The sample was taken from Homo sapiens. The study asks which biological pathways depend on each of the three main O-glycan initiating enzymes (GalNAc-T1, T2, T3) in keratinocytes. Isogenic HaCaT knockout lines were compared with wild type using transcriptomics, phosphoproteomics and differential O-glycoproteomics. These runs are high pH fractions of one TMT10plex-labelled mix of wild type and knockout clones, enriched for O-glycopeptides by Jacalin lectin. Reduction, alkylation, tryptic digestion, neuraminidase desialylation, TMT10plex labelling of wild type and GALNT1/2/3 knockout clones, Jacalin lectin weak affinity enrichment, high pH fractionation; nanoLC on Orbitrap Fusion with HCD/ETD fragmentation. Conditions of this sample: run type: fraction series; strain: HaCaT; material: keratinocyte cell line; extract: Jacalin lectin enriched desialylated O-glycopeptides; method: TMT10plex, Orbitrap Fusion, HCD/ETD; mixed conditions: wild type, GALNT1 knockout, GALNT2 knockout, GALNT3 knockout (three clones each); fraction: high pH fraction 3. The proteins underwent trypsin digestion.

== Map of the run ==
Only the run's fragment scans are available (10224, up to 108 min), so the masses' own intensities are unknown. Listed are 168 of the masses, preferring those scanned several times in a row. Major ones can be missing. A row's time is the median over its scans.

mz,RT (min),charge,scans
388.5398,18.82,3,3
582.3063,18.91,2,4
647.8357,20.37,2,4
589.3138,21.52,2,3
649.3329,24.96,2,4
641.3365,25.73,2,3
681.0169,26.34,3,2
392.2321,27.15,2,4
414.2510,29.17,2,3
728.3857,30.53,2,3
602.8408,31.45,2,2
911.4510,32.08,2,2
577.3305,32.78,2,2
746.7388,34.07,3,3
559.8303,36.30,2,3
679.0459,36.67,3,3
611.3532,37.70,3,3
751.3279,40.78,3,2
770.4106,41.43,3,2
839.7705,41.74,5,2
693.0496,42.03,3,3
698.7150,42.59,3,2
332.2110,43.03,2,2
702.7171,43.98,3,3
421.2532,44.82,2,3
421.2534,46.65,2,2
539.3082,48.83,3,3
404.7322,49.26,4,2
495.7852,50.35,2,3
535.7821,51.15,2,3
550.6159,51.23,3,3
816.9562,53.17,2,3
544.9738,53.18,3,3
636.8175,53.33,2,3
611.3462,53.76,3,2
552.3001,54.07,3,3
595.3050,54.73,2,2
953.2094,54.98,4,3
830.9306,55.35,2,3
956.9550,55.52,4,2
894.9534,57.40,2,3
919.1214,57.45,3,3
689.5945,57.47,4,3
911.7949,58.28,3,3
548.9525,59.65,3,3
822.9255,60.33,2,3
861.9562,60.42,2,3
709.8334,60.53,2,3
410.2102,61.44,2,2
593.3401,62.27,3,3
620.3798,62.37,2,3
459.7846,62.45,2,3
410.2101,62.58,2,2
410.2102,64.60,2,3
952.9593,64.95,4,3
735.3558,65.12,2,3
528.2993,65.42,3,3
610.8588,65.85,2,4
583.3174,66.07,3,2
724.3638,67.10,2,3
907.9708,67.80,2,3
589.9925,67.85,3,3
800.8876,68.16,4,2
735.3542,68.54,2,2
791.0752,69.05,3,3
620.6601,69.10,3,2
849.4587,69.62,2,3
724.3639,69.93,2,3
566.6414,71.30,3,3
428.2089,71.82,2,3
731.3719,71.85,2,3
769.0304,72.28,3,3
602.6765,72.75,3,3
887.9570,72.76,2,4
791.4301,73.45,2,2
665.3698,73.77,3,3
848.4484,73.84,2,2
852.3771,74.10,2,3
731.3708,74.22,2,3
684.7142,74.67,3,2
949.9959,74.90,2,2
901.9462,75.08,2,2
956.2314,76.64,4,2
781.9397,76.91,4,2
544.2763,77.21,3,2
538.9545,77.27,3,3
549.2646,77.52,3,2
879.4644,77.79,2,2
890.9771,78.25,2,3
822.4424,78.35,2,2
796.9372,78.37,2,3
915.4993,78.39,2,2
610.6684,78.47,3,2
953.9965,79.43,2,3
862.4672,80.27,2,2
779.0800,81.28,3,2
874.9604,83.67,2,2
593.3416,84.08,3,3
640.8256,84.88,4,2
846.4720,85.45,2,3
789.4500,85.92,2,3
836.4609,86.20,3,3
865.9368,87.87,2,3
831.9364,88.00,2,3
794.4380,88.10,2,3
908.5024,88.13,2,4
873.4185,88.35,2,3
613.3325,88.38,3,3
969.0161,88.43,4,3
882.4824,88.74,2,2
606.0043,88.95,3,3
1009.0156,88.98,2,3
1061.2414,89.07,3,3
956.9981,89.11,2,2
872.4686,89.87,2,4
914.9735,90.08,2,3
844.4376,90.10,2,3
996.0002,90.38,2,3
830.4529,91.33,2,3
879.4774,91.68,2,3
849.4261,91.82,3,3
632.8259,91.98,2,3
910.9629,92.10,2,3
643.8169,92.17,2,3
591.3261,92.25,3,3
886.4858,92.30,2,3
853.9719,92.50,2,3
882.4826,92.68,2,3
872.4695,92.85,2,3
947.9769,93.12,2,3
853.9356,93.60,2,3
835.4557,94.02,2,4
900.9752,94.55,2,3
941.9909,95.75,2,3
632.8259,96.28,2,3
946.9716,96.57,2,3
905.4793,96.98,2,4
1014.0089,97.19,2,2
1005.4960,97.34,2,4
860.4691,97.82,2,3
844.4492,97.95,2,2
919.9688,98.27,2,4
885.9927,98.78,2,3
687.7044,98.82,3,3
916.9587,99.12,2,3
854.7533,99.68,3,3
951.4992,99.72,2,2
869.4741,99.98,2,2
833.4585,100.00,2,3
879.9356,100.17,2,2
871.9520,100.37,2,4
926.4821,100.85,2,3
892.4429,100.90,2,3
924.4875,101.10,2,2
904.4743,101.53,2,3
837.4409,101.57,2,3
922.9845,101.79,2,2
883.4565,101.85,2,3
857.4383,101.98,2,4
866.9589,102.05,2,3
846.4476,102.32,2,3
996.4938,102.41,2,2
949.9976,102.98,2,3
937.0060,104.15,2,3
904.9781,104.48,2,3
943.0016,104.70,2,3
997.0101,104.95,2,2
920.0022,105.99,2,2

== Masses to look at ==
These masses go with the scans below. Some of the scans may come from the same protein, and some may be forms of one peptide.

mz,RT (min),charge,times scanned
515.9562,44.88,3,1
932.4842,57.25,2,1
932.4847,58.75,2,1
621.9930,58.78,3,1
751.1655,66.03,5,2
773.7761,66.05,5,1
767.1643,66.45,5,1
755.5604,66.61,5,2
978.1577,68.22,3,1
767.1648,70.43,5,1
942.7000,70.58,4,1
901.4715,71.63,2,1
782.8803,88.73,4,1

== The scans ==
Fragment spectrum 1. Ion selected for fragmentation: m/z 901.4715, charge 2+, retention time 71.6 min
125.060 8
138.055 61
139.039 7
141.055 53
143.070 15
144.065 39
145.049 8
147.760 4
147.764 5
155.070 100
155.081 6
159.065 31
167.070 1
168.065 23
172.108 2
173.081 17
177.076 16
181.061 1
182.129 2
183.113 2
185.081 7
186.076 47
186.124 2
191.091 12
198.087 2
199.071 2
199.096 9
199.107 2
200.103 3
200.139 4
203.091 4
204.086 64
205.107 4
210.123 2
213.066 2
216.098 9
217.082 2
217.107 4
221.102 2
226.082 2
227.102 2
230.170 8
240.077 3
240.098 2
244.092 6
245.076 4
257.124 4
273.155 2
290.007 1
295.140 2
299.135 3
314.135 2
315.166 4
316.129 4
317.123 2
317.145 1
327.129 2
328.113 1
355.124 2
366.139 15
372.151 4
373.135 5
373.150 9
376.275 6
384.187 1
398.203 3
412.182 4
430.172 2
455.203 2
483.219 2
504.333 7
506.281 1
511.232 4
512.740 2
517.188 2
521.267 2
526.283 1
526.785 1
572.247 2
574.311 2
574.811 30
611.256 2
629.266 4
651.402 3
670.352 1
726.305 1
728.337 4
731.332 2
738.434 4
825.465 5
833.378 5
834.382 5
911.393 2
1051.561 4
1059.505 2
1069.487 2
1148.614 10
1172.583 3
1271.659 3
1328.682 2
Candidate: (+229.16)-VASS(+79.97)PPESSFQK(+229.16)
Confidence: very low, 35%
Protein: Endoplasmic reticulum resident protein 44 (ERP44, Q9BS26), if the peptide is right
Labelled peaks: 376.275 (y1 +K(+229.16)); 504.333 (y2 +Q); 651.402 (y3 +F); 738.434 (y4 +S); 825.465 (y5 +S); 1051.561 (y7 +PE); 526.283 (y7++); 1148.614 (y8 +P); 574.811 (y8++); 728.337 (y11-H2O++); 230.170 (intact tag); 526.785 (y7++ isotope)

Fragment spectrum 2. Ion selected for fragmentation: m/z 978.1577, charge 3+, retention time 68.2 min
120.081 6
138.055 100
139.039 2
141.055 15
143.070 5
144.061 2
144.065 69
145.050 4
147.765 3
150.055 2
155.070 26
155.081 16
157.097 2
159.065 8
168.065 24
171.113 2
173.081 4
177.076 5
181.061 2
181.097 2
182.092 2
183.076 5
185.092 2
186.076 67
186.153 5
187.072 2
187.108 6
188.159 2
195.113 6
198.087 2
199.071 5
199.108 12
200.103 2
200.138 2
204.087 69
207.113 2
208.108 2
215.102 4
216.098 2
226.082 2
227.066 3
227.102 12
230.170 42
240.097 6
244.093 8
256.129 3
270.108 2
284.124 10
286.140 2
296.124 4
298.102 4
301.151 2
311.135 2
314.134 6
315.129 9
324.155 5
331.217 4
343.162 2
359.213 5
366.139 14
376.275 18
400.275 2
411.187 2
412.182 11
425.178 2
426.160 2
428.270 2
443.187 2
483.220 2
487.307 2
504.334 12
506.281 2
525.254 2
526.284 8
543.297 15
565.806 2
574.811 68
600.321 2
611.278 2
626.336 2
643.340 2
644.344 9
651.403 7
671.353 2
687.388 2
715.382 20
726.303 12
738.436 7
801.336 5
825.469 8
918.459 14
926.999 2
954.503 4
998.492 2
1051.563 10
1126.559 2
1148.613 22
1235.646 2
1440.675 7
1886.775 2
Candidate: (+229.16)-PTDTAPGEQAQDVASSPPESSFQK(+229.16)
Confidence: very high, 99%
Protein: Endoplasmic reticulum resident protein 44 (ERP44, Q9BS26)
Labelled peaks: 376.275 (y1 +K(+229.16)); 504.334 (y2 +Q); 651.403 (y3 +F); 738.436 (y4 +S); 825.469 (y5 +S); 954.503 (y6 +E); 1051.563 (y7 +P); 526.284 (y7++); 1148.613 (y8 +P); 574.811 (y8++); 1235.646 (y9 +S); 428.270 (b2 +(+229.16)-PT); 543.297 (b3 +D); 644.344 (b4 +T); 715.382 (b5 +A); 998.492 (b8 +PGE); 1126.559 (b9 +Q); 1440.675 (b12 +AQD); 487.307 (y2-NH3); 565.806 (y8-H2O++); 626.336 (b4-H2O); 400.275 (a2); 687.388 (a5); 284.124 (internal PGE); 286.140 (internal DVA); 296.124 (internal PES-H2O); 314.134 (internal PES); 315.129 (internal GEQ); 324.155 (internal PPE); 343.162 (internal QDV); 411.187 (internal SPPE); 412.182 (internal PGEQ); 443.187 (internal QAQD); 483.220 (internal PGEQA); 611.278 (internal PGEQAQ); 120.081 (imm. F); 230.170 (intact tag)

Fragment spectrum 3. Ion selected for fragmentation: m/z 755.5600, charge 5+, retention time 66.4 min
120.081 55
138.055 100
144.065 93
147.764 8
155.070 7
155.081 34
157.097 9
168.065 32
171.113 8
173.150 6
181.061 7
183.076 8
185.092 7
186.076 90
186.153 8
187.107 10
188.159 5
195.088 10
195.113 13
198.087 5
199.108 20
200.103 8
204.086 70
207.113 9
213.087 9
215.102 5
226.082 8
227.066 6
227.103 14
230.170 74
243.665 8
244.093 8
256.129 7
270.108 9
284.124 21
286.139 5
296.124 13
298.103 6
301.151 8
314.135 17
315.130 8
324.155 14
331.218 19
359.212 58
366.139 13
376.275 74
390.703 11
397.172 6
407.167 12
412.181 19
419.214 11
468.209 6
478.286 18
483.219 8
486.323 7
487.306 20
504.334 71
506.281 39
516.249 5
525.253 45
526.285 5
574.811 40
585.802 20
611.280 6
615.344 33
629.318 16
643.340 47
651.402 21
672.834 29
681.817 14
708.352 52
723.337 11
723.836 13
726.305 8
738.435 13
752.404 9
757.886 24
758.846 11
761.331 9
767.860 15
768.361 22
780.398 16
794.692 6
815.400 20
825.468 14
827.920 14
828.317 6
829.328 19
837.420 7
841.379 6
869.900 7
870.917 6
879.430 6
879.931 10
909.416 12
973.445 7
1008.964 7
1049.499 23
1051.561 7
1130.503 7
Candidate: unidentified

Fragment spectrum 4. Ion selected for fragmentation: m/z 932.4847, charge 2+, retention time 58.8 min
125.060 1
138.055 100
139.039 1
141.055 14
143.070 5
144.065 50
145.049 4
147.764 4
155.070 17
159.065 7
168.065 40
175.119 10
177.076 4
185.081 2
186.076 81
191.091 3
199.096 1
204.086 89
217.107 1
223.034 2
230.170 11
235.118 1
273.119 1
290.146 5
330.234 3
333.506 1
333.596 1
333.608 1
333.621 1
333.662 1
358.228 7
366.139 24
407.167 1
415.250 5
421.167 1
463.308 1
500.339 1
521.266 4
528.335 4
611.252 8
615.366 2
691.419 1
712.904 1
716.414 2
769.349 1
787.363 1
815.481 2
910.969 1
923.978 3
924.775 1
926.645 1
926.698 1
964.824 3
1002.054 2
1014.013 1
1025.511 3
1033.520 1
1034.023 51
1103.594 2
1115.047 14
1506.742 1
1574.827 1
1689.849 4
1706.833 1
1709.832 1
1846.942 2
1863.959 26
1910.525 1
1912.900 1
Candidate: (+229.16)-QGLSTVSNSGLTAEDR
Confidence: high, 90%
Protein: Galactose-3-O-sulfotransferase 4 (GAL3ST4, Q96RP7)
Labelled peaks: 175.119 (y1 +R); 290.146 (y2 +D); 1506.742 (y15); 358.228 (b1 +(+229.16)-Q); 415.250 (b2 +G); 528.335 (b3 +L); 615.366 (b4 +S); 716.414 (b5 +T); 815.481 (b6 +V); 1103.594 (b9 +SNS); 1574.827 (b14); 1689.849 (b15 +D); 273.119 (y2-NH3); 330.234 (a1); 500.339 (a3); 923.978 (precursor-NH3++); 1863.959 (precursor); 230.170 (intact tag)

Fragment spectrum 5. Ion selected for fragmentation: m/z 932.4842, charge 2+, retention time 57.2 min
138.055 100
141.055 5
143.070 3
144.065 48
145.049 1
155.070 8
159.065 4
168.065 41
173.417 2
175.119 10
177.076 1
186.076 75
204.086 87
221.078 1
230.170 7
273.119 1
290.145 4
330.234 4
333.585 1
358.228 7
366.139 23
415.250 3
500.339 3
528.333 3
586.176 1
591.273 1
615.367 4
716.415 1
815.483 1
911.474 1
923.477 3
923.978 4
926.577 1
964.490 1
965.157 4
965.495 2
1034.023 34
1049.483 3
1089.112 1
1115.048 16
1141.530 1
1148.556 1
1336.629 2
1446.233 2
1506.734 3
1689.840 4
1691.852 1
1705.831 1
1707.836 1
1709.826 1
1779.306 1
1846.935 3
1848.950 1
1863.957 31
The same precursor as scan 4. The peaks in common include scan 4's b3, b4, b5, b6, b15, y1, y2 and y15.
Candidate: (+229.16)-QGLSTVSNSGLTAEDR
Confidence: high, 90%
Protein: Galactose-3-O-sulfotransferase 4 (GAL3ST4, Q96RP7)
Labelled peaks: 175.119 (y1 +R); 290.145 (y2 +D); 591.273 (y5 +TAE); 1049.483 (y10); 1148.556 (y11 +V); 1336.629 (y13 +ST); 1506.734 (y15 +GL); 358.228 (b1 +(+229.16)-Q); 415.250 (b2 +G); 528.333 (b3 +L); 615.367 (b4 +S); 716.415 (b5 +T); 815.483 (b6 +V); 1689.840 (b15); 273.119 (y2-NH3); 330.234 (a1); 500.339 (a3); 923.477 (precursor-H2O++); 923.978 (precursor-NH3++); 1863.957 (precursor); 230.170 (intact tag)

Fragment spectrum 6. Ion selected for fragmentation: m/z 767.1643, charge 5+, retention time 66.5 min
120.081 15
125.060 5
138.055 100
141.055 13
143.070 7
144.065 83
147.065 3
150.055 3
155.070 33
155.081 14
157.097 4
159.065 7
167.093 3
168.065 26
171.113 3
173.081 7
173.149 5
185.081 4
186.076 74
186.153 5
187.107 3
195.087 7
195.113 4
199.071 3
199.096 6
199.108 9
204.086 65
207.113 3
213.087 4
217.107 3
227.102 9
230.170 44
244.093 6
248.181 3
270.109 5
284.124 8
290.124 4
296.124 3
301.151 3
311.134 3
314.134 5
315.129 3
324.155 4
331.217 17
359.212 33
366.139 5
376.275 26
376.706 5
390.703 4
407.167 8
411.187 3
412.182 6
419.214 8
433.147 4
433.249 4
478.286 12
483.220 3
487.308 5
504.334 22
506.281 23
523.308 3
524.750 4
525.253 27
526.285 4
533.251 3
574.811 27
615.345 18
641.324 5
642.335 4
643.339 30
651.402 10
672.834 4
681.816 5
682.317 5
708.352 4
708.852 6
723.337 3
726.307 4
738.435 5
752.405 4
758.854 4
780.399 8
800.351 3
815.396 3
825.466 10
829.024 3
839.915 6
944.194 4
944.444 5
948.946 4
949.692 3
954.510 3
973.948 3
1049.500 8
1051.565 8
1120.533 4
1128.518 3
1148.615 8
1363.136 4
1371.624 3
Compared with scan 2, this peptide measures about 899.33 Da heavier. Shared peaks include scan 2's y3, y4, y5, y6, y7, y7++, y8 and y8++.
Candidate: (+229.16)-EFHHGPDPTDT(+79.97)APGEQAQDVASSPPESSFQK(+229.16)
Confidence: moderate, 70%
Alternative assignments: (+229.16)-EFHHGPDPT(+79.97)DTAPGEQAQDVASSPPESSFQK(+229.16) (very low, 10%)
The site of the modification is ambiguous.
Protein: Endoplasmic reticulum resident protein 44 (ERP44, Q9BS26)
Labelled peaks under the best match: 376.275 (y1 +K(+229.16)); 504.334 (y2 +Q); 651.402 (y3 +F); 738.435 (y4 +S); 825.466 (y5 +S); 954.510 (y6 +E); 1051.565 (y7 +P); 526.285 (y7++); 1148.615 (y8 +P); 574.811 (y8++); 359.212 (b1 +(+229.16)-E); 506.281 (b2 +F); 643.339 (b3 +H); 780.399 (b4 +H); 390.703 (b4++); 419.214 (b5++ +G); 1049.500 (b7 +PD); 525.253 (b7++); 681.816 (b10++ +PTD); 487.308 (y2-NH3); 723.337 (b11-H3PO4++); 758.854 (b12-H3PO4++); 331.217 (a1); 478.286 (a2); 615.345 (a3); 752.405 (a4); 270.109 (internal GPD); 284.124 (internal PGE); 296.124 (internal DPT-H2O); 314.134 (internal DPT); 315.129 (internal GEQ); 324.155 (internal PPE); 407.167 (internal HGPD); 411.187 (internal PDPT); 412.182 (internal PGEQ); 483.220 (internal PGEQA); 120.081 (imm. F); 230.170 (intact tag); 682.317 (b10++ isotope)

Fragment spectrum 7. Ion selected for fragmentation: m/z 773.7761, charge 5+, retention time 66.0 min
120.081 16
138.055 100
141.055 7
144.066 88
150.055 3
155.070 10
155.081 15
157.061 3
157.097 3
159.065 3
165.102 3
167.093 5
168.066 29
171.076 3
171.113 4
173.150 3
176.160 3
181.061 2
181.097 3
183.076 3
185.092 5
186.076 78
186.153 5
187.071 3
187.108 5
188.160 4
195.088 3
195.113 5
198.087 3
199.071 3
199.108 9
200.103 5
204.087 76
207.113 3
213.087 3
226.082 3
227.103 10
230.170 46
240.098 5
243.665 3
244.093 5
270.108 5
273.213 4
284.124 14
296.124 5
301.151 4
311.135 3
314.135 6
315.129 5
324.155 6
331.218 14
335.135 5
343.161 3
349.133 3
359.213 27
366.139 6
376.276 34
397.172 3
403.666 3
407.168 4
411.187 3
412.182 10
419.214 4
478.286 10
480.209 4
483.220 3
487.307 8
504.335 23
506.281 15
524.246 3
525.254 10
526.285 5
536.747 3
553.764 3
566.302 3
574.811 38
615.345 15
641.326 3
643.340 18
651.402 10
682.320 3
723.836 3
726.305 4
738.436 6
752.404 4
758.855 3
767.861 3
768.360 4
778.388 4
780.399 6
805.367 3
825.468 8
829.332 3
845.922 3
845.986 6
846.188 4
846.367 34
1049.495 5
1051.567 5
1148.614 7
Candidate: (+229.16)-EFHHGPDPTDTAPGEQAQDVASSPPESSFQK(+229.16)L
Confidence: low, 40%
Protein: Endoplasmic reticulum resident protein 44 (ERP44, Q9BS26), if the peptide is right
Labelled peaks: 359.213 (b1 +(+229.16)-E); 506.281 (b2 +F); 643.340 (b3 +H); 780.399 (b4 +H); 419.214 (b5++ +G); 1049.495 (b7 +PD); 525.254 (b7++); 767.861 (b12++); 758.855 (b12-H2O++); 331.218 (a1); 478.286 (a2); 615.345 (a3); 752.404 (a4); 120.081 (imm. F); 230.170 (intact tag); 768.360 (b12++ isotope)

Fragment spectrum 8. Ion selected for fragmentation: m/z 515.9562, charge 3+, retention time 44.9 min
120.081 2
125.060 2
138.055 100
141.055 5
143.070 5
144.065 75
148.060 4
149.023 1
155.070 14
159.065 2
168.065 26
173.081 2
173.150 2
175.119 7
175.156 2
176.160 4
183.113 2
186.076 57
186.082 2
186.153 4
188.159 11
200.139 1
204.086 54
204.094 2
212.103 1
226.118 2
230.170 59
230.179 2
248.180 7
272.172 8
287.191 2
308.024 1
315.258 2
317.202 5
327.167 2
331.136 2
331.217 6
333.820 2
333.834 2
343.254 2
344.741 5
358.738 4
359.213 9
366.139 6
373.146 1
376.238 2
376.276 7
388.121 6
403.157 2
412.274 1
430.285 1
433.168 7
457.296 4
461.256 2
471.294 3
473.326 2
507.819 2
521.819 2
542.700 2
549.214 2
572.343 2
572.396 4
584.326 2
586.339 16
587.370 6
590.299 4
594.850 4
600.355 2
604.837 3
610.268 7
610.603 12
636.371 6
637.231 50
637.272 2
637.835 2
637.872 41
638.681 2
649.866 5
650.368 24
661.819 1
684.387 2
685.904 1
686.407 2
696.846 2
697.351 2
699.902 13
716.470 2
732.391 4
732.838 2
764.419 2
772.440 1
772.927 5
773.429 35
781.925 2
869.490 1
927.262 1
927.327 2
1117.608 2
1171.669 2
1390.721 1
Candidate: (+229.16)-EK(+229.16)PQTEQVE
Confidence: high, 90%
Protein: Protein-tyrosine sulfotransferase 1 (TPST1, O60507)
Labelled peaks: 148.060 (y1 +E); 359.213 (b1 +(+229.16)-E); 716.470 (b2 +K(+229.16)); 358.738 (b2++); 471.294 (b4++ +PQ); 521.819 (b5++ +T); 1171.669 (b6 +E); 586.339 (b6++); 650.368 (b7++ +Q); 699.902 (b8++ +V); 331.217 (a1); 773.429 (precursor++); 230.170 (intact tag)

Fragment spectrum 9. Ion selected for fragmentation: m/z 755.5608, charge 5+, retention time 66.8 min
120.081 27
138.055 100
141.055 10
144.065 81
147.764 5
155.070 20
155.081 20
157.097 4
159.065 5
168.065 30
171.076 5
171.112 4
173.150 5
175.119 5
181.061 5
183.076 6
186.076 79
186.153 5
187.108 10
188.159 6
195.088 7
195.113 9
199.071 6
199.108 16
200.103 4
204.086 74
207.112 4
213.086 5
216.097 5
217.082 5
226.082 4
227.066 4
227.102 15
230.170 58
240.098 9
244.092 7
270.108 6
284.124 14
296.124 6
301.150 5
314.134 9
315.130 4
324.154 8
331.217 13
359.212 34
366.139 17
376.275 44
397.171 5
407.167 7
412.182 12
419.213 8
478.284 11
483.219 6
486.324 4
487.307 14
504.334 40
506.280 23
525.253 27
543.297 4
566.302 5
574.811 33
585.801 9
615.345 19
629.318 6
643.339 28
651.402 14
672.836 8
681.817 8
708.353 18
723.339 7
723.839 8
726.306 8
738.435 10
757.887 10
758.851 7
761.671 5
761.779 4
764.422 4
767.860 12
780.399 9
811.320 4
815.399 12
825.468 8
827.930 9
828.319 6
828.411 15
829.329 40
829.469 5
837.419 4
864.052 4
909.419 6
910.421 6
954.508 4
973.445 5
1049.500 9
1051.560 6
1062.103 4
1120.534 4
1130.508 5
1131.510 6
Candidate: none found

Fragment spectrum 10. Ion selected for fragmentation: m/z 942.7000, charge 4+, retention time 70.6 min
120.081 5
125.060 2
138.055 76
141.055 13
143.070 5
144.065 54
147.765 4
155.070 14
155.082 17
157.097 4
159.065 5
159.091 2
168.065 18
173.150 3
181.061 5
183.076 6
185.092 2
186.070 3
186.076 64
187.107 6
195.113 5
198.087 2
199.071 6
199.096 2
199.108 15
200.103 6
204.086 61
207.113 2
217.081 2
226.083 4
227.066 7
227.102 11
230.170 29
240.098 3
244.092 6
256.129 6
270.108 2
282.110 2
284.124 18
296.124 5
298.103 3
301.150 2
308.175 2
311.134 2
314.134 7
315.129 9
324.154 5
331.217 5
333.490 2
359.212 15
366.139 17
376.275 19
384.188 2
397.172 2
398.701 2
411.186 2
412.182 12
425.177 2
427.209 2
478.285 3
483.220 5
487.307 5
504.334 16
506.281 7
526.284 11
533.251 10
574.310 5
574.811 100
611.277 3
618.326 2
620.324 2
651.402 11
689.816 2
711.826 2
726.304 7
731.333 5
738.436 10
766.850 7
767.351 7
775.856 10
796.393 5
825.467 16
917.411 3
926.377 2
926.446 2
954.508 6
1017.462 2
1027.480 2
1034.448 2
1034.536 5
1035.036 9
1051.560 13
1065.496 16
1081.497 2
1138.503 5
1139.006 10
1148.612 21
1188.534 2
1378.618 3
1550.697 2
Candidate: (+229.16)-EFHH(+15.99)GPDPTDTAPGEQAQDVASSPPESSFQK(+229.16)
Confidence: very low, 35%
Alternative assignments: (+229.16)-EFH(+15.99)HGPDPTDTAPGEQAQDVASSPPESSFQK(+229.16) (very low, 35%)
The site of the modification is ambiguous.
Protein: Endoplasmic reticulum resident protein 44 (ERP44, Q9BS26), if the peptide is right
Labelled peaks under the best match: 376.275 (y1 +K(+229.16)); 504.334 (y2 +Q); 651.402 (y3 +F); 738.436 (y4 +S); 825.467 (y5 +S); 954.508 (y6 +E); 1051.560 (y7 +P); 526.284 (y7++); 1148.612 (y8 +P); 574.811 (y8++); 618.326 (y9++ +S); 359.212 (b1 +(+229.16)-E); 506.281 (b2 +F); 796.393 (b4 +HH(+15.99)); 398.701 (b4++); 427.209 (b5++ +G); 1065.496 (b7 +PD); 533.251 (b7++); 1378.618 (b10 +PTD); 689.816 (b10++); 1550.697 (b12 +TA); 775.856 (b12++); 917.411 (b15++ +PGE); 1138.503 (b19++); 487.307 (y2-NH3); 1034.536 (y7-NH3); 731.333 (b11-H2O++); 766.850 (b12-H2O++); 331.217 (a1); 478.285 (a2); 270.108 (internal GPD); 284.124 (internal PGE); 296.124 (internal DPT-H2O); 314.134 (internal DPT); 315.129 (internal GEQ); 324.154 (internal PPE); 411.186 (internal PDPT); 412.182 (internal PGEQ); 483.220 (internal PGEQA); 611.277 (internal PGEQAQ); 120.081 (imm. F); 230.170 (intact tag); 767.351 (b12-H2O++ isotope); 1139.006 (b19++ isotope)

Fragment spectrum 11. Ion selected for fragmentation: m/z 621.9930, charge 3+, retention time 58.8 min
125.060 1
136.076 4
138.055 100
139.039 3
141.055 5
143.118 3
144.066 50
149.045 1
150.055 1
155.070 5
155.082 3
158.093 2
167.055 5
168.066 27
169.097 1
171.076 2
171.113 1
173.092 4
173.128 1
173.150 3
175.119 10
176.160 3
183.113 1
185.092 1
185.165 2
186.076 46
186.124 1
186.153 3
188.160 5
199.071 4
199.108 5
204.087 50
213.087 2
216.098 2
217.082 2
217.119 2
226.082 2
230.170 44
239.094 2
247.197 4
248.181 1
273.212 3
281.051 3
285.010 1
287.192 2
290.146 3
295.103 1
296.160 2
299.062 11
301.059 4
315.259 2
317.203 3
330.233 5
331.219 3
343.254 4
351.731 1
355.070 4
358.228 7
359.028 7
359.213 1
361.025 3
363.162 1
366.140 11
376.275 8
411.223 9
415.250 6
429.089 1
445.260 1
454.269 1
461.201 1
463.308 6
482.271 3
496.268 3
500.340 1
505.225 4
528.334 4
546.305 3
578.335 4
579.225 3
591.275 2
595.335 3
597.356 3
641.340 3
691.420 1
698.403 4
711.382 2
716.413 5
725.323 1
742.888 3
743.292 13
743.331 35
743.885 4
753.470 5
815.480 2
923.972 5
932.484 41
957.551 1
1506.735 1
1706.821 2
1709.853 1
The same neutral mass as scan 4, at another charge and at about the same time. Shared peaks include that scan's b1, b2, b3, b5, b6, y1, y2 and y15.
Candidate: (+229.16)-QGLSTVSNSGLTAEDR
Confidence: high, 90%
Protein: Galactose-3-O-sulfotransferase 4 (GAL3ST4, Q96RP7)
Labelled peaks: 175.119 (y1 +R); 290.146 (y2 +D); 591.275 (y5 +TAE); 1506.735 (y15); 358.228 (b1 +(+229.16)-Q); 415.250 (b2 +G); 528.334 (b3 +L); 716.413 (b5 +ST); 815.480 (b6 +V); 158.093 (y1-NH3); 597.356 (b4-H2O); 698.403 (b5-H2O); 330.233 (a1); 500.340 (a3); 932.484 (precursor++); 230.170 (intact tag)

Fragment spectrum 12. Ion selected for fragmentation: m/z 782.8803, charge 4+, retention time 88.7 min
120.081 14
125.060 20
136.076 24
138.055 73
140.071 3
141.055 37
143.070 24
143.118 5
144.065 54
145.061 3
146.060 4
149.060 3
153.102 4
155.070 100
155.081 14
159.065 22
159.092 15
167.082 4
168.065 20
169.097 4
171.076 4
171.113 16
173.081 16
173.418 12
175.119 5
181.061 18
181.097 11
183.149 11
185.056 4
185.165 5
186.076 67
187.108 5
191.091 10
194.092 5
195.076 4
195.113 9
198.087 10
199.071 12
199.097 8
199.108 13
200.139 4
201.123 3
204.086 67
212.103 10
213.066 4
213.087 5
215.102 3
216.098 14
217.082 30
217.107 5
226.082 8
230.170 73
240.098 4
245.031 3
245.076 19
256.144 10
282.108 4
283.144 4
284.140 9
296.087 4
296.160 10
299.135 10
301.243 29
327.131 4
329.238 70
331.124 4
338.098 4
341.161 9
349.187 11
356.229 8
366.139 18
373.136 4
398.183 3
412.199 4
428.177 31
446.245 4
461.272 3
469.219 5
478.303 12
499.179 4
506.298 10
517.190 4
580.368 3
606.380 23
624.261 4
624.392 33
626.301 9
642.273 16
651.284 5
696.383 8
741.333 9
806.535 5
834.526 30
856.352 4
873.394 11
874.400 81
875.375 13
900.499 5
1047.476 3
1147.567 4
Candidate: (+229.16)-VPPTPLPTNDVDVYFETSADDNEHAR
Confidence: high, 90%
Protein: Isoform 4 of Amyloid beta precursor like protein 2 (APLP2, Q06481-4) (or a close relative)
Labelled peaks: 175.119 (y1 +R); 626.301 (y5); 741.333 (y6 +D); 856.352 (y7 +D); 329.238 (b1 +(+229.16)-V); 624.392 (b4 +PPT); 834.526 (b6 +PL); 606.380 (b4-H2O); 301.243 (a1); 806.535 (a6); 120.081 (imm. F); 136.076 (imm. Y); 230.170 (intact tag)

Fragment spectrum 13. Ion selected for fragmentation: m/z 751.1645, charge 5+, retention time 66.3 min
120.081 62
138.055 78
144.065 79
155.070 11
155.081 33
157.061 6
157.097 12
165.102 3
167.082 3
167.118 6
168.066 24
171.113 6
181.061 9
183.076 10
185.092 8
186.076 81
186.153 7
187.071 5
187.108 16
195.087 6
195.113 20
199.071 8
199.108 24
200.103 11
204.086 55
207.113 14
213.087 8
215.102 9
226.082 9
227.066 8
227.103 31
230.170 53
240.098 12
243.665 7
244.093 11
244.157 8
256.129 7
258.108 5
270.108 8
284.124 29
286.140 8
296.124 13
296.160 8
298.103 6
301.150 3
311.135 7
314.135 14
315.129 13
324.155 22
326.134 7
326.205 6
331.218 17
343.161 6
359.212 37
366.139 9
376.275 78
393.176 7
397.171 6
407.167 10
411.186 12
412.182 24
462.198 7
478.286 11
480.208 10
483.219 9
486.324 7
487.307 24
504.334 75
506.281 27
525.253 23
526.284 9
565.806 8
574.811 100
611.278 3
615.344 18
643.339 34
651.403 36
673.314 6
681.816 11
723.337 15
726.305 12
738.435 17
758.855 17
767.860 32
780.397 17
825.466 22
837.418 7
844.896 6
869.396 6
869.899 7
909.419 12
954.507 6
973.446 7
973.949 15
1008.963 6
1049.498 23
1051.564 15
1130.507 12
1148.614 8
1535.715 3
Compared with scan 2, the neutral mass is about 819.33 Da heavier. Shared peaks include scan 2's y3, y4, y5, y6, y7, y7++, y8 and y8++.
Candidate: (+229.16)-EFHHGPDPTDTAPGEQAQDVASSPPESSFQK(+229.16)
Confidence: very high, 99%
Protein: Endoplasmic reticulum resident protein 44 (ERP44, Q9BS26)
Labelled peaks: 376.275 (y1 +K(+229.16)); 504.334 (y2 +Q); 651.403 (y3 +F); 326.205 (y3++); 738.435 (y4 +S); 825.466 (y5 +S); 954.507 (y6 +E); 1051.564 (y7 +P); 526.284 (y7++); 1148.614 (y8 +P); 574.811 (y8++); 359.212 (b1 +(+229.16)-E); 506.281 (b2 +F); 643.339 (b3 +H); 780.397 (b4 +H); 837.418 (b5 +G); 1049.498 (b7 +PD); 525.253 (b7++); 681.816 (b10++ +PTD); 767.860 (b12++ +TA); 844.896 (b14++ +PG); 909.419 (b15++ +E); 973.446 (b16++ +Q); 1008.963 (b17++ +A); 1130.507 (b19++ +QD); 486.324 (y2-H2O); 487.307 (y2-NH3); 244.157 (y2-NH3++); 565.806 (y8-H2O++); 723.337 (b11-H2O++); 758.855 (b12-H2O++); 331.218 (a1); 478.286 (a2); 615.344 (a3); 155.081 (internal GP); 157.097 (internal SP-CO); 167.082 (internal SP-H2O); 167.118 (internal PP-CO); 171.113 (internal VA); 185.092 (internal SP); 187.071 (internal GE); 187.108 (internal DV-CO); 195.087 (internal HG); 195.113 (internal PP); 199.108 (internal PT); 200.103 (internal QA); 213.087 (internal PD); 215.102 (internal DV); 227.103 (internal PE); 240.098 (internal EQ-H2O); 244.093 (internal QD); 258.108 (internal EQ); 270.108 (internal GPD); 284.124 (internal PGE); 286.140 (internal DVA); 296.124 (internal DPT-H2O); 314.135 (internal DPT); 315.129 (internal GEQ); 324.155 (internal PPE); 343.161 (internal QDV); 407.167 (internal HGPD); 411.186 (internal PDPT); 412.182 (internal PGEQ); 483.219 (internal PGEQA); 611.278 (internal PGEQAQ); 120.081 (imm. F); 230.170 (intact tag); 973.949 (b16++ isotope)

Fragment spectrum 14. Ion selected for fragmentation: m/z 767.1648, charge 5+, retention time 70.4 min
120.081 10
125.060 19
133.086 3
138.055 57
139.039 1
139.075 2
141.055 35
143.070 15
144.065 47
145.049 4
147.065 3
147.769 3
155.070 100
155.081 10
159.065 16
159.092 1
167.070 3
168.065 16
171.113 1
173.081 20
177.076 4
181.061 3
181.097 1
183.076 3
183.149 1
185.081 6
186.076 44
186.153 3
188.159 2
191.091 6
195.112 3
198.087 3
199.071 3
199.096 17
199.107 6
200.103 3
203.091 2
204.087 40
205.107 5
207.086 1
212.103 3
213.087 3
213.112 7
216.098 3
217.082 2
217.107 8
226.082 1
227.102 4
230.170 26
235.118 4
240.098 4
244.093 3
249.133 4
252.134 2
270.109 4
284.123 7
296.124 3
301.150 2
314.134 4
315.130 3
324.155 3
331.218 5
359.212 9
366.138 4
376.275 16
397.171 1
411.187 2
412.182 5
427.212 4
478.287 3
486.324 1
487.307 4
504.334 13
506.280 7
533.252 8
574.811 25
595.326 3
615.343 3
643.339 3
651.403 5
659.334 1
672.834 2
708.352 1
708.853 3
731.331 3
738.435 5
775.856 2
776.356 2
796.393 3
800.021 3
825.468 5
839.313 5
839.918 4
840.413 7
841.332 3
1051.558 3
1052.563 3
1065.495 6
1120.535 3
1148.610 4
Compared with scan 13, the neutral mass is about 80.00 Da heavier. Recurring here: that scan's y1, y2, y3, y4, y5, y7, y8 and y8++.
Candidate: (+229.16)-EFHHGPDPTDTAPGEQAQDVASS(+79.97)PPESSFQK(+229.16)
Confidence: low, 50%
Alternative assignments: (+229.16)-EFHHGPDPTDT(+79.97)APGEQAQDVASSPPESSFQK(+229.16) (very low, 15%); (+229.16)-EFHHGPDPTDTAPGEQAQDVAS(+79.97)SPPESSFQK(+229.16) (very low, 15%); (+229.16)-EFHHGPDPT(+79.97)DTAPGEQAQDVASSPPESSFQK(+229.16) (very low, 10%)
The site of the modification is ambiguous.
Protein: Endoplasmic reticulum resident protein 44 (ERP44, Q9BS26)
Labelled peaks under the best match: 376.275 (y1 +K(+229.16)); 504.334 (y2 +Q); 651.403 (y3 +F); 738.435 (y4 +S); 825.468 (y5 +S); 1051.558 (y7 +PE); 1148.610 (y8 +P); 574.811 (y8++); 359.212 (b1 +(+229.16)-E); 506.280 (b2 +F); 643.339 (b3 +H); 486.324 (y2-H2O); 487.307 (y2-NH3); 331.218 (a1); 478.287 (a2); 615.343 (a3); 120.081 (imm. F); 230.170 (intact tag); 1052.563 (y7 isotope)

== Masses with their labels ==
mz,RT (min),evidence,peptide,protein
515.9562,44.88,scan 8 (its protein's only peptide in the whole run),(+229.16)-EK(+229.16)PQTEQVE,TPST1 (rests on one peptide)
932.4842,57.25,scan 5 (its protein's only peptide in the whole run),(+229.16)-QGLSTVSNSGLTAEDR,GAL3ST4 (rests on one peptide)
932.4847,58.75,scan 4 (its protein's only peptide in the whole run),(+229.16)-QGLSTVSNSGLTAEDR,GAL3ST4 (rests on one peptide)
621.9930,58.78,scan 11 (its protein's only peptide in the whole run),(+229.16)-QGLSTVSNSGLTAEDR,GAL3ST4 (rests on one peptide)
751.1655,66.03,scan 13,(+229.16)-EFHHGPDPTDTAPGEQAQDVASSPPESSFQK(+229.16),ERP44
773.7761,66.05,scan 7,(+229.16)-EFHHGPDPTDTAPGEQAQDVASSPPESSFQK(+229.16)L (only a guess),"ERP44, if the peptide is right"
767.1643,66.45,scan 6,(+229.16)-EFHHGPDPTDT(+79.97)APGEQAQDVASSPPESSFQK(+229.16) (site uncertain),ERP44
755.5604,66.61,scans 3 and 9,unknown,-
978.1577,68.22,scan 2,(+229.16)-PTDTAPGEQAQDVASSPPESSFQK(+229.16),ERP44
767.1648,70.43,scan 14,(+229.16)-EFHHGPDPTDTAPGEQAQDVASS(+79.97)PPESSFQK(+229.16) (site uncertain),ERP44
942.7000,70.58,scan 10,(+229.16)-EFHH(+15.99)GPDPTDTAPGEQAQDVASSPPESSFQK(+229.16) (only a guess),"ERP44, if the peptide is right"
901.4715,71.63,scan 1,(+229.16)-VASS(+79.97)PPESSFQK(+229.16) (only a guess),"ERP44, if the peptide is right"
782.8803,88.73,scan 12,(+229.16)-VPPTPLPTNDVDVYFETSADDNEHAR,APLP2 (or a close relative)

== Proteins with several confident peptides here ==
- Scans 2, 6, 13 and 14: 2 peptides of Endoplasmic reticulum resident protein 44 (ERP44, Q9BS26). These scans cover residues 359-389 of its 406 residues. Scans 1, 7 and 10 may belong here too.